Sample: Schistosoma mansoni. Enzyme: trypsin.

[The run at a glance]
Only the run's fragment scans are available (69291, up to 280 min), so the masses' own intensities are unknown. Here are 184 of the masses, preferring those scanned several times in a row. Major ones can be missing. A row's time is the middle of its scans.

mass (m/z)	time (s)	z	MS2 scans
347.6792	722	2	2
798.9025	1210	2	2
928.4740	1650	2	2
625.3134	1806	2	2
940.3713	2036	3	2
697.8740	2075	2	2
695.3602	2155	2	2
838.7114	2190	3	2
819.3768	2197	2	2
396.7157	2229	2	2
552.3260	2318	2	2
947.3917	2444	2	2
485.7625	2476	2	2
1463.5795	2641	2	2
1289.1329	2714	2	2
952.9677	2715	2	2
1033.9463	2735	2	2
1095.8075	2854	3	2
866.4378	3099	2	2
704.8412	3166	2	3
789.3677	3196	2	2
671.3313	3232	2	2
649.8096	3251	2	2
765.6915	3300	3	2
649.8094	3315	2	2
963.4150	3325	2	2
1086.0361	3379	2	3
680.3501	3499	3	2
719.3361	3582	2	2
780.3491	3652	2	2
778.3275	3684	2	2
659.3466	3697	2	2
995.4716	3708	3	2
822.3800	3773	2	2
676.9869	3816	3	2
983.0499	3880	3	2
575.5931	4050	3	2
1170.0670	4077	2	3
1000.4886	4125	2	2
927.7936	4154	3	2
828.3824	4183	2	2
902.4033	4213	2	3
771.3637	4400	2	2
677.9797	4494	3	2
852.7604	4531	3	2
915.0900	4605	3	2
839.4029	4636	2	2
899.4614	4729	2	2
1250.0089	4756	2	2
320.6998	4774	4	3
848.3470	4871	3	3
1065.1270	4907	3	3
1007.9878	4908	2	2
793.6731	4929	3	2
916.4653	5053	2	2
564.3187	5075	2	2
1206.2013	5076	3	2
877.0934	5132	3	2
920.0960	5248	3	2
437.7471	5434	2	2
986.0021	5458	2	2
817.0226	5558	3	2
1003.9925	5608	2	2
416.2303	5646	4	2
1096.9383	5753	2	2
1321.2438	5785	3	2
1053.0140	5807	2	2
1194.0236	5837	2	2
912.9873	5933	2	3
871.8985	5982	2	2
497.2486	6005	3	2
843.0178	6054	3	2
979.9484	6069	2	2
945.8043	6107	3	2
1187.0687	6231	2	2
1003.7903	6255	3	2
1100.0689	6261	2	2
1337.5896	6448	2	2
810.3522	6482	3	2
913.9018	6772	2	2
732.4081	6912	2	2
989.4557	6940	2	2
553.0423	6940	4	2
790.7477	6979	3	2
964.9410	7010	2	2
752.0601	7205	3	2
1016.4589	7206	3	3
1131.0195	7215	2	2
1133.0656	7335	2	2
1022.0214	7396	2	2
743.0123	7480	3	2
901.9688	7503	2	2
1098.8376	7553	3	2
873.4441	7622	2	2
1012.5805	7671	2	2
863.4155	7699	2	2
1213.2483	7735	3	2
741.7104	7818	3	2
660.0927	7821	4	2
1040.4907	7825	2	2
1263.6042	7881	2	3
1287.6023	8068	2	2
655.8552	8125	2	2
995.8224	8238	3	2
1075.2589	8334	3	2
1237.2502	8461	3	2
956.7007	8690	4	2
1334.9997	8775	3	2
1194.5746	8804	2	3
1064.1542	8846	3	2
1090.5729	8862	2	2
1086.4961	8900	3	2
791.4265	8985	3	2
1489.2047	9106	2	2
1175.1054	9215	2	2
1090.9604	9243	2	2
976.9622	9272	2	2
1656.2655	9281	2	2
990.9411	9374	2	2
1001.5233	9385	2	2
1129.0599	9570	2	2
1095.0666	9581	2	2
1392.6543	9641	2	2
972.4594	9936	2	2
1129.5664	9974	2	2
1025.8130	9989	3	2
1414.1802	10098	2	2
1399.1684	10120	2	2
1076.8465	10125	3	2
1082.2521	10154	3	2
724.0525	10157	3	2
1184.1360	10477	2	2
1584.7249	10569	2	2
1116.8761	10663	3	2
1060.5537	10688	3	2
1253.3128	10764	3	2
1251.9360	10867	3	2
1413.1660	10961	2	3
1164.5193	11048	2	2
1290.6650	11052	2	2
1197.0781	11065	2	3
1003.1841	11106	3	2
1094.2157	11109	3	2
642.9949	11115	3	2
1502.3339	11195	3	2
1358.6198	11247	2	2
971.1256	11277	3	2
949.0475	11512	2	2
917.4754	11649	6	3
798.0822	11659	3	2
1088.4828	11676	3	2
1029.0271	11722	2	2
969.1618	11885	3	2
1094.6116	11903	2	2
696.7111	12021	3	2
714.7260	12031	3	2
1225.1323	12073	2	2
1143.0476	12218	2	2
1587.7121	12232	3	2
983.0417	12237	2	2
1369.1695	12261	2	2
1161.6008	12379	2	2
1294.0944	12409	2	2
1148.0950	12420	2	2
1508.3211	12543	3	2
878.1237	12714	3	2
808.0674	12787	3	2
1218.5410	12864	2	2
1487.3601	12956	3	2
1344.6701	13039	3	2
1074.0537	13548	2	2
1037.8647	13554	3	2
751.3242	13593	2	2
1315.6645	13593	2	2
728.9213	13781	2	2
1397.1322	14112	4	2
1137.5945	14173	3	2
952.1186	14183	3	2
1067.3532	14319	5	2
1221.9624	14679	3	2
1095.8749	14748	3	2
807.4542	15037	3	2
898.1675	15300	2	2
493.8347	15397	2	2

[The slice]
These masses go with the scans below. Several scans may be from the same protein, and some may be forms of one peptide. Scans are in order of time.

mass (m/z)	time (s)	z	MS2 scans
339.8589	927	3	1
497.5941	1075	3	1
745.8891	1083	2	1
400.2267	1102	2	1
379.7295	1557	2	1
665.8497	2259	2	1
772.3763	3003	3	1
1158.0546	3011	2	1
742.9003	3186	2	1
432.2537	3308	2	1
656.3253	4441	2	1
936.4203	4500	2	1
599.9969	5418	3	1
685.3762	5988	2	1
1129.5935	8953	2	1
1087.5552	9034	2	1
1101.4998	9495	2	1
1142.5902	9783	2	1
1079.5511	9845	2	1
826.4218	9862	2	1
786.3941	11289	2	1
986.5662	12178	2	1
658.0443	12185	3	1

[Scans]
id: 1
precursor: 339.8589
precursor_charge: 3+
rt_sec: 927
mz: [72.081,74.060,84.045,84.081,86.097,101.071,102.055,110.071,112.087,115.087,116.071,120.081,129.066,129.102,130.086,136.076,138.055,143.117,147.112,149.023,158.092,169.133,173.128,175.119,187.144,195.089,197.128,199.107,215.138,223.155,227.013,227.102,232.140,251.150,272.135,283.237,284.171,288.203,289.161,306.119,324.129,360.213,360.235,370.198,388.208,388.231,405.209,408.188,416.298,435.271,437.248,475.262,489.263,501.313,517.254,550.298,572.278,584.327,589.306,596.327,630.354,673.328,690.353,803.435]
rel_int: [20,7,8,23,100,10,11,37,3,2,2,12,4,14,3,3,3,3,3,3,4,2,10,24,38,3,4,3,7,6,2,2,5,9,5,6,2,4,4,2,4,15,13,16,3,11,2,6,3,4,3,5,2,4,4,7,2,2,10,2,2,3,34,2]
Marked peaks:
- 72.08: immonium V
- 84.05: immonium E-H2O
- 86.10: immonium L/I
- 102.06: immonium E
- 110.07: immonium H
- 112.09: immonium R-NH3
- 158.09: y1-NH3
- 175.12: y1
- 223.16: a2
- 251.15: b2
- 272.14: y2-NH3
- 289.16: y2
- 360.21: a3
- 370.20: b3-H2O
- 388.21: b3
- 388.23: y3
- 501.31: y4
- 517.25: b4
- 630.35: y5
Candidate: HIHEIVNR
Chance of being right: 95%
Source protein: Mitochondrial 60S ribosomal protein L7/L12,putative (G4LVG9)

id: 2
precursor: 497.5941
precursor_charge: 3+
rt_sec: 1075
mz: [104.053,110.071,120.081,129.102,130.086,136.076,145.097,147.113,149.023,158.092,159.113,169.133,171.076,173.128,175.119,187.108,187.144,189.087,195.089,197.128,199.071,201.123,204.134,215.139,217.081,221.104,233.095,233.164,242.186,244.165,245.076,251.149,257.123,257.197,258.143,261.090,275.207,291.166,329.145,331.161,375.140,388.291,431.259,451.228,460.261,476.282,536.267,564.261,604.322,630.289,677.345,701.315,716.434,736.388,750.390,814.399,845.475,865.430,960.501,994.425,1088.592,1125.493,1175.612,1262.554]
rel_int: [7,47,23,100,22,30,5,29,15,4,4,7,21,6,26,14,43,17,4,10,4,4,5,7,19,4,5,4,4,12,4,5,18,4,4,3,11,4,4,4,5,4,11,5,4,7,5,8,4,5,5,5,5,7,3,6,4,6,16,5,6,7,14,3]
Marked peaks:
- 129.10: y1-H2O
- 130.09: y1-NH3
- 147.11: y1
- 189.09: a2
- 199.07: b2-H2O
- 217.08: b2
- 257.20: y2-H2O
- 275.21: y2
- 329.15: internal-AEQ
- 331.16: internal-SKD
- 388.29: y3
- 716.43: y6
- 845.48: y7
- 960.50: y8
- 1088.59: y9
Candidate: TDVSKDEAEQIKK
Chance of being right: 99%
Source protein: Mitochondrial 60S ribosomal protein L7/L12,putative (G4LVG9)

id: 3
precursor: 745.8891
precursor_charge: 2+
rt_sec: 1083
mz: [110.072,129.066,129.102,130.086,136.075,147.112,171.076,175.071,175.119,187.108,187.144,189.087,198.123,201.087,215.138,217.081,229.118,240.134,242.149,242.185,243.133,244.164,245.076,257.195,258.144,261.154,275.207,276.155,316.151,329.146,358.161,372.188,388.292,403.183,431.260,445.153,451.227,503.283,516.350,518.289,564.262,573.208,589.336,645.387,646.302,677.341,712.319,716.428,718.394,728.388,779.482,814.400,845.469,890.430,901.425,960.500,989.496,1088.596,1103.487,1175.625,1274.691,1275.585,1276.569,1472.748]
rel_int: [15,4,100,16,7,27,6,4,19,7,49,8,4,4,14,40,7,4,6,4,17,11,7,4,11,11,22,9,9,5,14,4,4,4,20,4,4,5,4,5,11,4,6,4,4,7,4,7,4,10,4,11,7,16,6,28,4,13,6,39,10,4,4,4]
Same neutral mass as scan 2, at another charge and at about the same time. Recurring here: scan 2's b2, y1, y2, y3, y6, y7, y8 and y9.
Marked peaks:
- 129.10: y1-H2O
- 130.09: y1-NH3
- 147.11: y1
- 189.09: a2
- 217.08: b2
- 257.20: y2-H2O
- 275.21: y2
- 316.15: b3
- 329.15: internal-AEQ
- 388.29: y3
- 403.18: b4
- 445.15: internal-DEAE
- 516.35: y4
- 645.39: y5
- 646.30: b6
- 716.43: y6
- 845.47: y7
- 960.50: y8
- 1088.60: y9
- 1103.49: b10
- 1175.63: y10
- 1274.69: y11
Candidate: TDVSKDEAEQIKK
Chance of being right: 99%
Source protein: Mitochondrial 60S ribosomal protein L7/L12,putative (G4LVG9)

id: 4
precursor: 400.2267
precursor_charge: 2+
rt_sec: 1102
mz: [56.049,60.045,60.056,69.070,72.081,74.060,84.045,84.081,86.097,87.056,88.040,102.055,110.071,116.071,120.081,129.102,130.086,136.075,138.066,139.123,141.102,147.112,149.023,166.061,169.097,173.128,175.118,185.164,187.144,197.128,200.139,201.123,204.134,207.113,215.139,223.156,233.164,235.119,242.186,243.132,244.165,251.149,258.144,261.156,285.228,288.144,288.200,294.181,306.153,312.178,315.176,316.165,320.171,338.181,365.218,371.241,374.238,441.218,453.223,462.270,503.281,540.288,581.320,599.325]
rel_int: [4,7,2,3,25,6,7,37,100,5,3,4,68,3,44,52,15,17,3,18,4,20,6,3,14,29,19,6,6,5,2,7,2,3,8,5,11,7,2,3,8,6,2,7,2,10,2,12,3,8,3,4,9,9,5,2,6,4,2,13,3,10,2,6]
Marked peaks:
- 60.05: a1
- 84.08: immonium K-NH3
- 86.10: immonium L/I
- 110.07: immonium H
- 120.08: immonium F
- 129.10: y1-H2O
- 130.09: y1-NH3
- 141.10: internal-PA-CO
- 147.11: y1
- 169.10: internal-PA
- 173.13: a2
- 201.12: b2
- 223.16: internal-LH-CO
- 235.12: internal-HP
- 251.15: internal-LH
- 294.18: y2
- 306.15: internal-HPA
- 316.17: internal-PAF
- 320.17: b3-H2O
- 338.18: b3
- 365.22: y3
- 453.22: internal-HPAF
- 462.27: y4
- 599.33: y5
Candidate: SLHPAFK
Chance of being right: 99%
Source protein: Vacuolar protein sorting-associated protein 29 (A0A3Q0KFR8)

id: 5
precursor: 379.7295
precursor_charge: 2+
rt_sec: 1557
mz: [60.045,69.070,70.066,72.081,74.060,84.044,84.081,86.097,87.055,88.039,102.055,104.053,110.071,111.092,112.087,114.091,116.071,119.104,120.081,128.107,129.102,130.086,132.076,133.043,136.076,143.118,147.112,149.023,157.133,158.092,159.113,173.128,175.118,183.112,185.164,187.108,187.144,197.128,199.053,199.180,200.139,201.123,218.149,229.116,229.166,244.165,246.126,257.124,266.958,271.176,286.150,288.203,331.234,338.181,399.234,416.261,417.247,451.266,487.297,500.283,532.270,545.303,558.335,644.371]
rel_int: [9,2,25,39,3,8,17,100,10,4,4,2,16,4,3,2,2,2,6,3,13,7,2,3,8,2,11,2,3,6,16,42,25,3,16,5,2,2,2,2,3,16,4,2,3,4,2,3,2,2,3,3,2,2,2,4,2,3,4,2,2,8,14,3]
Marked peaks:
- 60.05: a1
- 84.04: immonium Q-NH3
- 86.10: immonium L/I
- 112.09: immonium R-NH3
- 158.09: y1-NH3
- 173.13: a2
- 175.12: y1
- 183.11: b2-H2O
- 201.12: b2
- 244.17: a3
- 286.15: y2-NH3
- 399.23: y3-NH3
- 416.26: y3
- 487.30: y4
- 558.34: y5
Candidate: SLAALQR
Chance of being right: 90%
Source protein: Vacuolar protein sorting-associated protein 29 (A0A3Q0KFR8)

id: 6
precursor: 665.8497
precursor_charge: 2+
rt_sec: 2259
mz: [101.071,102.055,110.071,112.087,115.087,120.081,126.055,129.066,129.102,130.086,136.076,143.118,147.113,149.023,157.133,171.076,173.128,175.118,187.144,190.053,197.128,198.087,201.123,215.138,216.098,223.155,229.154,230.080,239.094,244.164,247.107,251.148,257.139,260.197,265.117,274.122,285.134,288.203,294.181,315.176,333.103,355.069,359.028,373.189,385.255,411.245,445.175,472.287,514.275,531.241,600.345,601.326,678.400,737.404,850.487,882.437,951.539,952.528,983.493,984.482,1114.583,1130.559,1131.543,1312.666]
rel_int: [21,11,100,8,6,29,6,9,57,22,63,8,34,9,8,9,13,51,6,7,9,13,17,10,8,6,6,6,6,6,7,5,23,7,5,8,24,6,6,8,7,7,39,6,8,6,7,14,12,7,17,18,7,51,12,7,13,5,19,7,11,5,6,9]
Marked peaks:
- 101.07: a1
- 110.07: immonium H
- 112.09: immonium R-NH3
- 136.08: immonium Y
- 175.12: y1
- 187.14: internal-TI-CO
- 197.13: internal-TI-H2O
- 198.09: b2-H2O
- 215.14: internal-TI
- 216.10: b2
- 223.16: internal-IH-CO
- 247.11: internal-YT-H2O
- 251.15: internal-IH
- 265.12: internal-YT
- 288.20: y2
- 385.26: y3
- 472.29: y4
- 600.35: y5
- 737.40: y6
- 850.49: y7
- 951.54: y8
Candidate: QSYTIHQSPLR at M+1
Chance of being right: 99%
Source protein: Myb-like protein AA (A0A3Q0KHX9)

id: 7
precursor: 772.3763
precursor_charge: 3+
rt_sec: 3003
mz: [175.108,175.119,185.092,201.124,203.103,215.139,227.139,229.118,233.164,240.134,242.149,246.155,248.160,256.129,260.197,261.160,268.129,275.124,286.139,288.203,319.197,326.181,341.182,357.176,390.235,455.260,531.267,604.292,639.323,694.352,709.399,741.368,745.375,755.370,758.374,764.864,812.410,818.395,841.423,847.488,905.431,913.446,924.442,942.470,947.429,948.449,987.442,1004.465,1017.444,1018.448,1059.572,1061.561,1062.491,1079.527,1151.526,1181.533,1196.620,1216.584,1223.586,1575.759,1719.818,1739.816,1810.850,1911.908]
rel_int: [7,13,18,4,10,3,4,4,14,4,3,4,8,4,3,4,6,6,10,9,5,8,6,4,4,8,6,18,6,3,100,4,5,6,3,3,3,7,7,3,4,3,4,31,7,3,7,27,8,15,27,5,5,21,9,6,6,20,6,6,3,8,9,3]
Marked peaks:
- 175.11: a2
- 185.09: b2-H2O
- 203.10: b2
- 248.16: y2
- 286.14: b3-H2O
- 319.20: y3
- 390.24: y4
- 847.49: y8
- 905.43: y16²⁺
- 947.43: y17-NH3²⁺
- 1059.57: y10
- 1196.62: y11
- 1575.76: y14
Candidate: TTTTTAYSYEHPDKESLAATK
Chance of being right: 90%
Source protein: Myb-like protein AA (A0A3Q0KHX9)

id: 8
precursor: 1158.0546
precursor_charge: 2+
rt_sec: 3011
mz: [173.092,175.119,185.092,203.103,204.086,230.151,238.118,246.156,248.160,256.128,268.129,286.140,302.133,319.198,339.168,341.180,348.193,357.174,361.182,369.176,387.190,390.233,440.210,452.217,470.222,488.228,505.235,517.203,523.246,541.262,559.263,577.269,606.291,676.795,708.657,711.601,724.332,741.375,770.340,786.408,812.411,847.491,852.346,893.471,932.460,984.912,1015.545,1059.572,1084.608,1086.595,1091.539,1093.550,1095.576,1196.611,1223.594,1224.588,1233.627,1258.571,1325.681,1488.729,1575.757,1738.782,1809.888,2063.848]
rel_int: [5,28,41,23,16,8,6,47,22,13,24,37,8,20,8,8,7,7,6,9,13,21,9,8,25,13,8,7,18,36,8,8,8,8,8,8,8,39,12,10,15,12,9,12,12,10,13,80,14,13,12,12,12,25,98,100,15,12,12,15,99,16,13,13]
The same neutral mass as scan 7, at another charge and at about the same time. Shared peaks include scan 7's b2, y2, y3, y4, y8, y10, y11 and y14.
Marked peaks:
- 185.09: b2-H2O
- 203.10: b2
- 230.15: y2-H2O
- 248.16: y2
- 286.14: b3-H2O
- 319.20: y3
- 341.18: internal-PDK
- 387.19: b4-H2O
- 390.23: y4
- 470.22: internal-PDKE
- 488.23: b5-H2O
- 517.20: internal-SYEH
- 559.26: b6-H2O
- 847.49: y8
- 1059.57: y10
- 1196.61: y11
- 1325.68: y12
- 1488.73: y13
- 1575.76: y14
- 1809.89: y16
Candidate: TTTTTAYSYEHPDKESLAATK
Chance of being right: 99%
Source protein: Myb-like protein AA (A0A3Q0KHX9)

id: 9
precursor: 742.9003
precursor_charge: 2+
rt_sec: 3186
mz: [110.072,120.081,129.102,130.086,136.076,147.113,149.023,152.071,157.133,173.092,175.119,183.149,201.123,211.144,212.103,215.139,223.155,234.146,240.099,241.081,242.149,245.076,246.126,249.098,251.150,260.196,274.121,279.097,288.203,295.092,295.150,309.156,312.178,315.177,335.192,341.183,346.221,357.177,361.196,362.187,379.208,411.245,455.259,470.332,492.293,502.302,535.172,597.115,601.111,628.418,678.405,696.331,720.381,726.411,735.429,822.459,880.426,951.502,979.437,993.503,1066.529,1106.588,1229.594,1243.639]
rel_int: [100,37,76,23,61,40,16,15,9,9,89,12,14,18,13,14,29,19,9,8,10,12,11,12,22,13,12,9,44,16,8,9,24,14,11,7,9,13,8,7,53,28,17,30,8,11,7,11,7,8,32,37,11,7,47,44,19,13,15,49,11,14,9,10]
Marked peaks:
- 110.07: immonium H
- 129.10: y1-H2O
- 130.09: y1-NH3
- 147.11: y1
- 234.15: y2
- 242.15: b2
- 335.19: y3
- 361.20: b3-H2O
- 362.19: b3-NH3
- 379.21: b3
- 492.29: b4
- 720.38: y7
- 880.43: y8
- 993.50: y9
- 1106.59: y10
- 1243.64: y11
Candidate: IQHILC[Carbamidomethyl]TGNLTSK
Chance of being right: 99%
Source protein: Vacuolar protein sorting-associated protein 29 (A0A3Q0KFR8)

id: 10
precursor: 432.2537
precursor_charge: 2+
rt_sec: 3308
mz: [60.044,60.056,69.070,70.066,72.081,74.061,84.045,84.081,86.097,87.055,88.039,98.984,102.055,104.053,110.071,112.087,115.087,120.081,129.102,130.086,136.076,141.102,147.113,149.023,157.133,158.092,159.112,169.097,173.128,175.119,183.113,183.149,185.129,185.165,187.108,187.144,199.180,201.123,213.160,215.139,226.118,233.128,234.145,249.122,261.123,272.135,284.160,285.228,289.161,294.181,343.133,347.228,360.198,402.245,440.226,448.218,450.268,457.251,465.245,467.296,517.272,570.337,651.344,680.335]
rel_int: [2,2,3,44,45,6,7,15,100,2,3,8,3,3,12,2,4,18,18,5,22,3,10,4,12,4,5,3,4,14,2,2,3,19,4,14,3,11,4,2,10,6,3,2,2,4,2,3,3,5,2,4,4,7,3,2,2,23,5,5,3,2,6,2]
Marked peaks:
- 60.04: immonium S
- 72.08: immonium V
- 84.08: immonium K-NH3
- 86.10: immonium L/I
- 87.06: immonium N
- 120.08: immonium F
- 129.10: y1-H2O
- 130.09: y1-NH3
- 147.11: y1
- 159.11: internal-SV-CO
- 169.10: internal-SV-H2O
- 173.13: internal-LS-CO
- 183.11: internal-LS-H2O
- 185.17: a2
- 187.11: internal-SV
- 201.12: internal-LS
- 213.16: b2
- 233.13: y4²⁺
- 294.18: y2
- 448.22: y4-NH3
- 465.25: y4
- 651.34: y6
Candidate: VLSVGNFK
Chance of being right: 98%
Source protein: Vacuolar protein sorting-associated protein 29 (A0A3Q0KFR8)
Probably co-isolated: KLPQPYLPANR (3+, m/z 432.92): y1 175.12, y2 289.16, y3 360.20, y4 457.25, b4 467.30, y5 570.34

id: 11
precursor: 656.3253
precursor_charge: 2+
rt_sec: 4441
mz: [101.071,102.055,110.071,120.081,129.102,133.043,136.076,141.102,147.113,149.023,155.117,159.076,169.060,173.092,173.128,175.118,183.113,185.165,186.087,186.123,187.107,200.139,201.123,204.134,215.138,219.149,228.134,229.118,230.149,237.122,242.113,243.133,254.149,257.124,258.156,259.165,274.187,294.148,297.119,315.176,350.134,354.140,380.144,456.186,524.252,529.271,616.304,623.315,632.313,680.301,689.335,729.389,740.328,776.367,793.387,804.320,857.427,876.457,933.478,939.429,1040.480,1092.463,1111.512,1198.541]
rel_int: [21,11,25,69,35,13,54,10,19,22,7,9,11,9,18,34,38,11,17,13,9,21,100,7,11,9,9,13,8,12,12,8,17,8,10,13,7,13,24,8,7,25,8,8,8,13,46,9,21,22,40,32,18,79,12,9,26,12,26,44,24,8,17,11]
Marked peaks:
- 136.08: immonium Y
- 173.13: a2
- 175.12: y1
- 183.11: b2-H2O
- 201.12: b2
- 242.11: internal-SGP
- 254.15: b3-H2O
- 632.31: y5
- 689.34: y6
- 776.37: y7
- 939.43: y8
- 1040.48: y9
- 1111.51: y10
- 1198.54: y11
Candidate: LSATYSGPSWSR
Chance of being right: 90%
Source protein: T-cell immunomodulatory protein (A0A3Q0KUC6)

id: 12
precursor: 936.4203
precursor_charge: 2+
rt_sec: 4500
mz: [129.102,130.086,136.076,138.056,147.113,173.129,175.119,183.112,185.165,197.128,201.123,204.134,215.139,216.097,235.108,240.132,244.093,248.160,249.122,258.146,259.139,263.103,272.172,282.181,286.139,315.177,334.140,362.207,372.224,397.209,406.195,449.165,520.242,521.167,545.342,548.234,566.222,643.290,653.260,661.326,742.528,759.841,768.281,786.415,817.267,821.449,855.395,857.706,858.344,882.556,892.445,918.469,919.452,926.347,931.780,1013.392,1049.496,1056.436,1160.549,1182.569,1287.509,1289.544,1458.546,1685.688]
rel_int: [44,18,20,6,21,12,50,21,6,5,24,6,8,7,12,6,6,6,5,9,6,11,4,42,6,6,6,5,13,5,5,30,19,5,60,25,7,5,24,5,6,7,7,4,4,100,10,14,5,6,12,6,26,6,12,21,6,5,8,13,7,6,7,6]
Marked peaks:
- 129.10: y1-H2O
- 130.09: y1-NH3
- 147.11: y1
- 173.13: a2
- 183.11: b2-H2O
- 201.12: b2
- 204.13: y2
- 282.18: b3-H2O
- 286.14: internal-LN[Deamidated]G
- 406.20: y4
- 566.22: y5
- 653.26: y6
- 768.28: y7
- 926.35: y9
- 1013.39: y10
- 1458.55: y14
Candidate: VTVLN[Deamidated]GLC[Carbamidomethyl]SSADSC[Carbamidomethyl]SDGK at M+1
Chance of being right: 85%
Other possibilities: VTVLNGLC[Carbamidomethyl]SSADSC[Carbamidomethyl]SDGK at M+2 (prob. 5%)
The extra dalton could be deamidation or an isotope peak.
Source protein: T-cell immunomodulatory protein (A0A3Q0KUC6)

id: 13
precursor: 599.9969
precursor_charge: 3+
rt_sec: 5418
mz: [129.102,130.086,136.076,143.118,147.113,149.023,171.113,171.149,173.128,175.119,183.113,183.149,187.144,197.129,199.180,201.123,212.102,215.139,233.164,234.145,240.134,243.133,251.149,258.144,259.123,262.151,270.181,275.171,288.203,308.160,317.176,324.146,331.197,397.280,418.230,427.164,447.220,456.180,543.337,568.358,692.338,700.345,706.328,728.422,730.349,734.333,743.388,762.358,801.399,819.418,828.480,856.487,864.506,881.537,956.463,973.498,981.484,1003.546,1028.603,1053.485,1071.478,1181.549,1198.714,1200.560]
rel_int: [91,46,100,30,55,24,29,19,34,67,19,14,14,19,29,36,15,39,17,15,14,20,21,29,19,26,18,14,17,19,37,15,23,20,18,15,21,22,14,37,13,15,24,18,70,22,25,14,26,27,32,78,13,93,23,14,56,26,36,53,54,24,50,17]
Marked peaks:
- 129.10: y1-H2O
- 130.09: y1-NH3
- 143.12: a2
- 147.11: y1
- 171.11: b2
- 258.14: y2-NH3
- 275.17: y2
- 397.28: b4
- 447.22: y4
- 728.42: b7
- 730.35: y6
Candidate: IGLIHGHQIVPWGDQK
Chance of being right: 99%
Source protein: Vacuolar protein sorting-associated protein 29 (A0A3Q0KFR8)

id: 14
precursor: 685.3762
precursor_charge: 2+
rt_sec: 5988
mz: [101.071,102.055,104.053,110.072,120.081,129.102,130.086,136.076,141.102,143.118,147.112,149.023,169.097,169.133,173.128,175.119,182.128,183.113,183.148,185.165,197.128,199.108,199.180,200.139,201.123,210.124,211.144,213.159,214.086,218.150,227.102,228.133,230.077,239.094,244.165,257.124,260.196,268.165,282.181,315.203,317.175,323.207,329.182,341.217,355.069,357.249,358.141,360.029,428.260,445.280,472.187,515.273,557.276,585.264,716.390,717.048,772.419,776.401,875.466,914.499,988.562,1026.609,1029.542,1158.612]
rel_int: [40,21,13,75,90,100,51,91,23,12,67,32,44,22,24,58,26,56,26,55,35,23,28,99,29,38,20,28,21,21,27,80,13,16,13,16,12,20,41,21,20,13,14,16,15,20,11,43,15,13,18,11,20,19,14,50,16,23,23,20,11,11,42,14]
Marked peaks:
- 101.07: a1
- 102.06: immonium E
- 104.05: immonium M
- 129.10: y1-H2O
- 130.09: y1-NH3
- 147.11: y1
- 200.14: a2
- 201.12: y2-NH3
- 210.12: b2-H2O
- 218.15: y2
- 228.13: b2
- 323.21: b3-H2O
- 329.18: y3-NH3
- 341.22: b3
- 358.14: internal-PEM
- 445.28: y4
- 472.19: internal-PEMN
- 515.27: y9²⁺
- 1029.54: y9
Candidate: QVIPEMNLVQAK
Chance of being right: 90%
Source protein: Mitochondrial 60S ribosomal protein L7/L12,putative (G4LVG9)

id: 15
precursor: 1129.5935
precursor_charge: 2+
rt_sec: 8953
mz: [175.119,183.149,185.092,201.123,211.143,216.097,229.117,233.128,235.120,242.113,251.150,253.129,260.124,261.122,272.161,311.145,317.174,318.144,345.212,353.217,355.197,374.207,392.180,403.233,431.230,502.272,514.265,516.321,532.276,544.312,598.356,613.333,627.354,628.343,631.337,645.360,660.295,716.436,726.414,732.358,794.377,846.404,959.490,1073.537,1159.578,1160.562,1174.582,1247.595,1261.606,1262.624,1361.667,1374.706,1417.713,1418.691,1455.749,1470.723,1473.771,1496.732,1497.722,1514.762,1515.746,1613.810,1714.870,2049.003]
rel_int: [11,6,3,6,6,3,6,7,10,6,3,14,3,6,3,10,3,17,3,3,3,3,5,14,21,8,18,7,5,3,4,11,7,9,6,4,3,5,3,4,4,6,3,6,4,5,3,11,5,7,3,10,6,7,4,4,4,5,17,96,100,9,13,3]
Marked peaks:
- 175.12: y1
- 183.15: a2
- 201.12: internal-TV
- 211.14: b2
- 216.10: internal-NT
- 233.13: internal-PY-CO
- 261.12: internal-PY
- 272.16: internal-GLT
- 318.14: internal-PYG
- 355.20: internal-TVPG
- 374.21: b3
- 403.23: a4
- 431.23: b4
- 502.27: y6
- 516.32: a5
- 532.28: internal-PYGLT
- 544.31: b5
- 627.35: b6-H2O
- 645.36: b6
- 726.41: b7-H2O
- 732.36: y8
- 846.40: y9
- 959.49: y10
- 1073.54: y11
- 1160.56: y12
- 1247.60: y13
- 1417.71: y15
- 1496.73: y16-H2O
- 1497.72: y16-NH3
- 1514.76: y16
- 1613.81: y17
- 1714.87: y18
Candidate: LPYGLTVPGISSNLNTEAAAGGR
Chance of being right: 99%
Source protein: T-cell immunomodulatory protein (A0A3Q0KUC6)

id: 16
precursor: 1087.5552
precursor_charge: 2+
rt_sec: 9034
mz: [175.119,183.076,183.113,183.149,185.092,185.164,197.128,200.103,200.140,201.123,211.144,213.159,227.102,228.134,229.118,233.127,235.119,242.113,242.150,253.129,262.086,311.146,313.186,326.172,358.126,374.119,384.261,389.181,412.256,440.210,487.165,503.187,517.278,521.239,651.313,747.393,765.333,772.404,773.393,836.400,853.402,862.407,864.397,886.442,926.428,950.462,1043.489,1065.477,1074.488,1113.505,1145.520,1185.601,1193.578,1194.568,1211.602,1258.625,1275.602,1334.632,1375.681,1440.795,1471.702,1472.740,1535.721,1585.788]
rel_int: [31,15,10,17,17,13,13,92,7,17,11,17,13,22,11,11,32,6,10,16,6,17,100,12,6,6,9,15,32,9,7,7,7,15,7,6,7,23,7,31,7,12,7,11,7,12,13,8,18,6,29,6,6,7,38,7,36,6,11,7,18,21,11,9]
Marked peaks:
- 183.08: b2-NH3
- 200.10: b2
- 313.19: b3
- 326.17: internal-PLD
- 384.26: a4
- 412.26: b4
- 517.28: y4-CH4SO
- 772.40: y7-CH4SO
- 836.40: y7
- 886.44: y8-CH4SO
- 1065.48: y9
- 1211.60: y11-CH4SO
- 1275.60: y11
- 1535.72: y13
Candidate: AQIVINPYPLDNPSAWTM[Oxidation]K
Chance of being right: 90%
Source protein: T-cell immunomodulatory protein (A0A3Q0KUC6)

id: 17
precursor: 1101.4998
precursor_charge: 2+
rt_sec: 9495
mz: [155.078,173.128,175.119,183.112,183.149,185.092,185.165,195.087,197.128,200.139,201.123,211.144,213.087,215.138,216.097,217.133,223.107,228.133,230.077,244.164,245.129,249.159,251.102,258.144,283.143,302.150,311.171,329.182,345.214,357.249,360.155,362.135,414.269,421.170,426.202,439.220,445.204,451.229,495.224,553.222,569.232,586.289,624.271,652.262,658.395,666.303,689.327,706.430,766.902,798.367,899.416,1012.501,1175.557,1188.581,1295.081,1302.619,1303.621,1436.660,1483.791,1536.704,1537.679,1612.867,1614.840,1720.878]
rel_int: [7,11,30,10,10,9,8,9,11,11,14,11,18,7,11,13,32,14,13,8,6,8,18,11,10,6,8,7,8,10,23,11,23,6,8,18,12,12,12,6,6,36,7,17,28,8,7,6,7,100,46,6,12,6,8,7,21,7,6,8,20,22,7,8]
Marked peaks:
- 223.11: a2
- 251.10: b2
- 258.14: y2-H2O
- 311.17: internal-TNI-H2O
- 329.18: internal-TNI
- 360.16: internal-PDF
- 421.17: b4-H2O
- 439.22: y3
- 553.22: b5
- 586.29: y4
- 652.26: internal-PDFYE
- 666.30: b6
- 798.37: y6
- 899.42: y7
- 1012.50: y8
- 1175.56: y9
- 1536.70: y12
Candidate: SYSTNITMEYLTPDFYEK
Chance of being right: 99%
Source protein: Putative mitochondrial carrier (A0A3Q0KTZ0)

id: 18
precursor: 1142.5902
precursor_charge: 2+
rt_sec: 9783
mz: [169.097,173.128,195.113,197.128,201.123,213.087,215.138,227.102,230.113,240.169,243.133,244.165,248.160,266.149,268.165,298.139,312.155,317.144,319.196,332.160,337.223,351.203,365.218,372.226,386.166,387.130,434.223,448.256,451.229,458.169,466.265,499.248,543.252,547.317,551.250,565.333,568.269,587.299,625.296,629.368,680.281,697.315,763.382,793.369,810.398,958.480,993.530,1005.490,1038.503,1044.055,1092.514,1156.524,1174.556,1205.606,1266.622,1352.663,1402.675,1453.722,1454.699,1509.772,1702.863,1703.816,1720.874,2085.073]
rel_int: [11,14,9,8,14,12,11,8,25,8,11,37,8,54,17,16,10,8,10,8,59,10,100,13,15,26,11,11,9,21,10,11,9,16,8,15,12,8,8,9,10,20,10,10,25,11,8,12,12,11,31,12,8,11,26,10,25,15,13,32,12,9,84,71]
Marked peaks:
- 213.09: b2-NH3
- 230.11: b2
- 244.17: y2
- 317.14: b3
- 386.17: b4-H2O
- 499.25: b5-H2O
- 587.30: y5
- 1509.77: y14
Candidate: TQSSIGSLPDVANAELIDLDPK at M+1
Chance of being right: 60%
Other possibilities: something unlisted (prob. 40%)
Source protein: T-cell immunomodulatory protein (A0A3Q0KUC6), if the peptide is right

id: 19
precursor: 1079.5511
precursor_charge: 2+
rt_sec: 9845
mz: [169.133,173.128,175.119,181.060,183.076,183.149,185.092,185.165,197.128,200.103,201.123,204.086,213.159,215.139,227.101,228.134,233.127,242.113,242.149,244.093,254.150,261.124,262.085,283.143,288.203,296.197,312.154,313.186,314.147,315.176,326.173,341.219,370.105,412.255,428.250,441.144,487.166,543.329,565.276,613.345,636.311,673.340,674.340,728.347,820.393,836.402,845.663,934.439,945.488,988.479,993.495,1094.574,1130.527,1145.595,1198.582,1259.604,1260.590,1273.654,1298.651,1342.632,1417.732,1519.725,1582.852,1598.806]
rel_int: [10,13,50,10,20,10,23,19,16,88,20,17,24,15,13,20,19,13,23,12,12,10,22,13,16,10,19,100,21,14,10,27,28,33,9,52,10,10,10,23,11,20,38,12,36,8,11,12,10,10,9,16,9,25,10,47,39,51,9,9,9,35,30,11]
Compared with scan 16, the neutral mass is about 16.01 Da lighter. Shared peaks include that scan's b2, b3 and b4. Moved by the same mass: that scan's y7 to 820.39, y11 to 1259.60, y13 to 1519.73.
Marked peaks:
- 183.08: b2-NH3
- 200.10: b2
- 261.12: y2-NH3
- 313.19: b3
- 341.22: internal-QIV
- 412.26: b4
- 565.28: y4
- 636.31: y5
- 820.39: y7
- 934.44: y8
- 1259.60: y11
- 1417.73: b13-H2O
- 1519.73: y13
Candidate: AQIVINPYPLDNPSAWTMK
Chance of being right: 99%
Source protein: T-cell immunomodulatory protein (A0A3Q0KUC6)

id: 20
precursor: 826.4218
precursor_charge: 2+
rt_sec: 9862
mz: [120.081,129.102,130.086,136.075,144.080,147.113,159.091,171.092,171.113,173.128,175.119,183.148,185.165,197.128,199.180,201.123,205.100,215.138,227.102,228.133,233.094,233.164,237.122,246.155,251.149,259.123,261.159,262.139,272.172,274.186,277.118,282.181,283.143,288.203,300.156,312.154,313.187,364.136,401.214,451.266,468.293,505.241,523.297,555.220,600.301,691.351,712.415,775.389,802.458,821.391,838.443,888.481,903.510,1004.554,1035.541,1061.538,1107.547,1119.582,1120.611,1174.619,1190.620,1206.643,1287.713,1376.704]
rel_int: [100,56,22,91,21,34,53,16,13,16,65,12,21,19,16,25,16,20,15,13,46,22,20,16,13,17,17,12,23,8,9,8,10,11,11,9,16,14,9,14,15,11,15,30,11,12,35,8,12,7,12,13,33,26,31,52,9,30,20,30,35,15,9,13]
Marked peaks:
- 120.08: immonium F
- 136.08: immonium Y
- 175.12: y1
- 205.10: a2
- 233.09: b2
- 274.19: y2
- 364.14: b3
- 451.27: y4-NH3
- 468.29: y4
- 712.42: y6
- 775.39: y13²⁺
- 1061.54: y9
- 1174.62: y10
- 1287.71: y11
Candidate: TMMLLGYEPFPPVR at M+1
Chance of being right: 99%
Source protein: Putative mitochondrial carrier (A0A3Q0KTZ0)

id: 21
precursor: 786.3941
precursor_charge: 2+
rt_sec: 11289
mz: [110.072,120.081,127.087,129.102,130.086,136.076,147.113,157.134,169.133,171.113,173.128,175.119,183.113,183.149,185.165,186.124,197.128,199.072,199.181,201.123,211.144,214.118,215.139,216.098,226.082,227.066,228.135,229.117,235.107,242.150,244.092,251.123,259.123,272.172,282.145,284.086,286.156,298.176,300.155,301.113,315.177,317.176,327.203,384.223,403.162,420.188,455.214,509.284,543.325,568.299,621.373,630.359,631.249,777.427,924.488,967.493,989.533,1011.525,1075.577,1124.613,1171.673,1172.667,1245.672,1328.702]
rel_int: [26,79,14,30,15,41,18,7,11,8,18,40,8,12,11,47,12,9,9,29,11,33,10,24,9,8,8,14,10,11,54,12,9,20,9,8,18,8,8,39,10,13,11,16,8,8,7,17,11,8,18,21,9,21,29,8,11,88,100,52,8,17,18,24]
Marked peaks:
- 120.08: immonium F
- 171.11: internal-GL
- 173.13: internal-LS-CO
- 175.12: y1
- 183.11: internal-LS-H2O
- 197.13: internal-LT-H2O
- 201.12: internal-LS
- 215.14: internal-LT
- 216.10: a2
- 226.08: b2-H2O
- 227.07: b2-NH3
- 235.11: internal-SF
- 244.09: b2
- 272.17: y2
- 284.09: b3-NH3
- 301.11: b3
- 543.33: y5
- 630.36: y6
- 777.43: y7
- 924.49: y8
- 1011.53: y9
- 1124.61: y10
- 1328.70: y12
Candidate: NEGFLSFFSGLTPR
Chance of being right: 99%
Source protein: Putative mitochondrial carrier (A0A3Q0KTZ0)

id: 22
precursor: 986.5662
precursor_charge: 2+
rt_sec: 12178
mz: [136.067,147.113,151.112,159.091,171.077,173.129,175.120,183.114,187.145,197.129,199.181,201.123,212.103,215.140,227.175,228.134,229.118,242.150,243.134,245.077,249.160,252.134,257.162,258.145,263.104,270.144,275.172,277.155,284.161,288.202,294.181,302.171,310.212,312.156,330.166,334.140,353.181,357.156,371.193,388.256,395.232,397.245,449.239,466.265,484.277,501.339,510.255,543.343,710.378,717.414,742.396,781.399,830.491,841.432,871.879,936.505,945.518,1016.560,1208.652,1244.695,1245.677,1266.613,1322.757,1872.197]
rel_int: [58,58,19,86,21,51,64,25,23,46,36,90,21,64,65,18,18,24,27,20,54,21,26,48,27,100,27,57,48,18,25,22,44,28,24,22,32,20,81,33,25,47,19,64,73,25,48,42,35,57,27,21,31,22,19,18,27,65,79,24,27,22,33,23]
Marked peaks:
- 147.11: y1
- 173.13: a2
- 183.11: b2-H2O
- 201.12: b2
- 257.16: y2-H2O
- 258.15: y2-NH3
- 270.14: b3-H2O
- 275.17: y2
- 284.16: internal-SLT-H2O
- 302.17: internal-SLT
- 312.16: internal-LSE-H2O
- 330.17: internal-LSE
- 388.26: y3
- 484.28: b5-H2O
- 501.34: y4
- 717.41: y6
- 830.49: y7
- 945.52: y8
- 1016.56: y9
- 1244.70: y11
Candidate: ISSLTLLEVADLSELLQK
Chance of being right: 99%
Source protein: Mitochondrial 60S ribosomal protein L7/L12,putative (G4LVG9)

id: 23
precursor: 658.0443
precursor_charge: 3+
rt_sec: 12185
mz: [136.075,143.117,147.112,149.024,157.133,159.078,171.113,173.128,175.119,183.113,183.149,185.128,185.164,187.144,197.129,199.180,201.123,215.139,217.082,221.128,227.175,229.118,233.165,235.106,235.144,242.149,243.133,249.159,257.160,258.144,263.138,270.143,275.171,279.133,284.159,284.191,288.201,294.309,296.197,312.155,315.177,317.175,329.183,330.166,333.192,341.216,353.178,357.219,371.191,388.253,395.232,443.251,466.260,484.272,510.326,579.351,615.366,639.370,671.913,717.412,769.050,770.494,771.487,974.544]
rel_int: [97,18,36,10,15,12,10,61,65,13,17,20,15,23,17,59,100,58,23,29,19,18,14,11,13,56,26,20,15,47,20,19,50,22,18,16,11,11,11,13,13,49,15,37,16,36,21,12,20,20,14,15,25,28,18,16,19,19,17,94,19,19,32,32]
Same neutral mass as scan 22, in a different charge state and at about the same time. Recurring here: scan 22's b2, y1, y2, y3 and y6.
Marked peaks:
- 147.11: y1
- 173.13: a2
- 183.11: b2-H2O
- 201.12: b2
- 257.16: y2-H2O
- 258.14: y2-NH3
- 270.14: b3-H2O
- 275.17: y2
- 312.16: internal-LSE-H2O
- 330.17: internal-LSE
- 388.25: y3
- 443.25: internal-LSEL
- 484.27: b5-H2O
- 615.37: b6
- 717.41: y6
Candidate: ISSLTLLEVADLSELLQK
Chance of being right: 90%
Source protein: Mitochondrial 60S ribosomal protein L7/L12,putative (G4LVG9)

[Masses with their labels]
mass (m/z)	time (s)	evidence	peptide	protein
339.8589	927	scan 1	HIHEIVNR	Mitochondrial 60S ribosomal protein L7/L12,putative (G4LVG9)
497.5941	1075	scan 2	TDVSKDEAEQIKK	Mitochondrial 60S ribosomal protein L7/L12,putative (G4LVG9)
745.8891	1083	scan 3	TDVSKDEAEQIKK	Mitochondrial 60S ribosomal protein L7/L12,putative (G4LVG9)
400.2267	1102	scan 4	SLHPAFK	Vacuolar protein sorting-associated protein 29 (A0A3Q0KFR8)
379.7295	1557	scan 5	SLAALQR	Vacuolar protein sorting-associated protein 29 (A0A3Q0KFR8)
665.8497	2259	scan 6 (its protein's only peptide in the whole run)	QSYTIHQSPLR at M+1	Myb-like protein AA (A0A3Q0KHX9) (rests on one peptide)
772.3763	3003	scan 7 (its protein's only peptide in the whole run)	TTTTTAYSYEHPDKESLAATK	Myb-like protein AA (A0A3Q0KHX9) (rests on one peptide)
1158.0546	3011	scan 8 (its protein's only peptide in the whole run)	TTTTTAYSYEHPDKESLAATK	Myb-like protein AA (A0A3Q0KHX9) (rests on one peptide)
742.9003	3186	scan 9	IQHILC[Carbamidomethyl]TGNLTSK	Vacuolar protein sorting-associated protein 29 (A0A3Q0KFR8)
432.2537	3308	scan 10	VLSVGNFK	Vacuolar protein sorting-associated protein 29 (A0A3Q0KFR8)
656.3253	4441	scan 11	LSATYSGPSWSR	T-cell immunomodulatory protein (A0A3Q0KUC6)
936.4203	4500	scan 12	VTVLN[Deamidated]GLC[Carbamidomethyl]SSADSC[Carbamidomethyl]SDGK at M+1	T-cell immunomodulatory protein (A0A3Q0KUC6)
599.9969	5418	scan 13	IGLIHGHQIVPWGDQK	Vacuolar protein sorting-associated protein 29 (A0A3Q0KFR8)
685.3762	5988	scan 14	QVIPEMNLVQAK	Mitochondrial 60S ribosomal protein L7/L12,putative (G4LVG9)
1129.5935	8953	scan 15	LPYGLTVPGISSNLNTEAAAGGR	T-cell immunomodulatory protein (A0A3Q0KUC6)
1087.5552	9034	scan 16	AQIVINPYPLDNPSAWTM[Oxidation]K	T-cell immunomodulatory protein (A0A3Q0KUC6)
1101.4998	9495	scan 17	SYSTNITMEYLTPDFYEK	Putative mitochondrial carrier (A0A3Q0KTZ0)
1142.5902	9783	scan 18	TQSSIGSLPDVANAELIDLDPK at M+1 (uncertain)	T-cell immunomodulatory protein (A0A3Q0KUC6), if the peptide is right
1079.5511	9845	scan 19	AQIVINPYPLDNPSAWTMK	T-cell immunomodulatory protein (A0A3Q0KUC6)
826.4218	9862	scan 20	TMMLLGYEPFPPVR at M+1	Putative mitochondrial carrier (A0A3Q0KTZ0)
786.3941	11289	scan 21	NEGFLSFFSGLTPR	Putative mitochondrial carrier (A0A3Q0KTZ0)
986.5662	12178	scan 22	ISSLTLLEVADLSELLQK	Mitochondrial 60S ribosomal protein L7/L12,putative (G4LVG9)
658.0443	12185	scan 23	ISSLTLLEVADLSELLQK	Mitochondrial 60S ribosomal protein L7/L12,putative (G4LVG9)

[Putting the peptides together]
- Scans 1, 2, 3, 14, 22 and 23: 4 peptides of Mitochondrial 60S ribosomal protein L7/L12,putative (G4LVG9). These scans cover residues 51-76, 134-145 and 157-169 of its 181 residues.
- Scans 4, 5, 9, 10 and 13: 5 peptides of Vacuolar protein sorting-associated protein 29 (A0A3Q0KFR8). These scans cover residues 17-23, 31-43 and 74-104 of its 185 residues.
- Scans 6, 7 and 8: 2 peptides of Myb-like protein AA (A0A3Q0KHX9). These scans cover residues 25-45 and 80-90 of its 256 residues.
- Scans 11, 12, 15, 16 and 19: 4 peptides of T-cell immunomodulatory protein (A0A3Q0KUC6). These scans cover residues 193-204, 497-537 and 595-613 of its 669 residues. Scan 18 may belong here too.
- Scans 17, 20 and 21: 3 peptides of Putative mitochondrial carrier (A0A3Q0KTZ0). These scans cover residues 28-41, 93-110 and 175-188 of its 297 residues.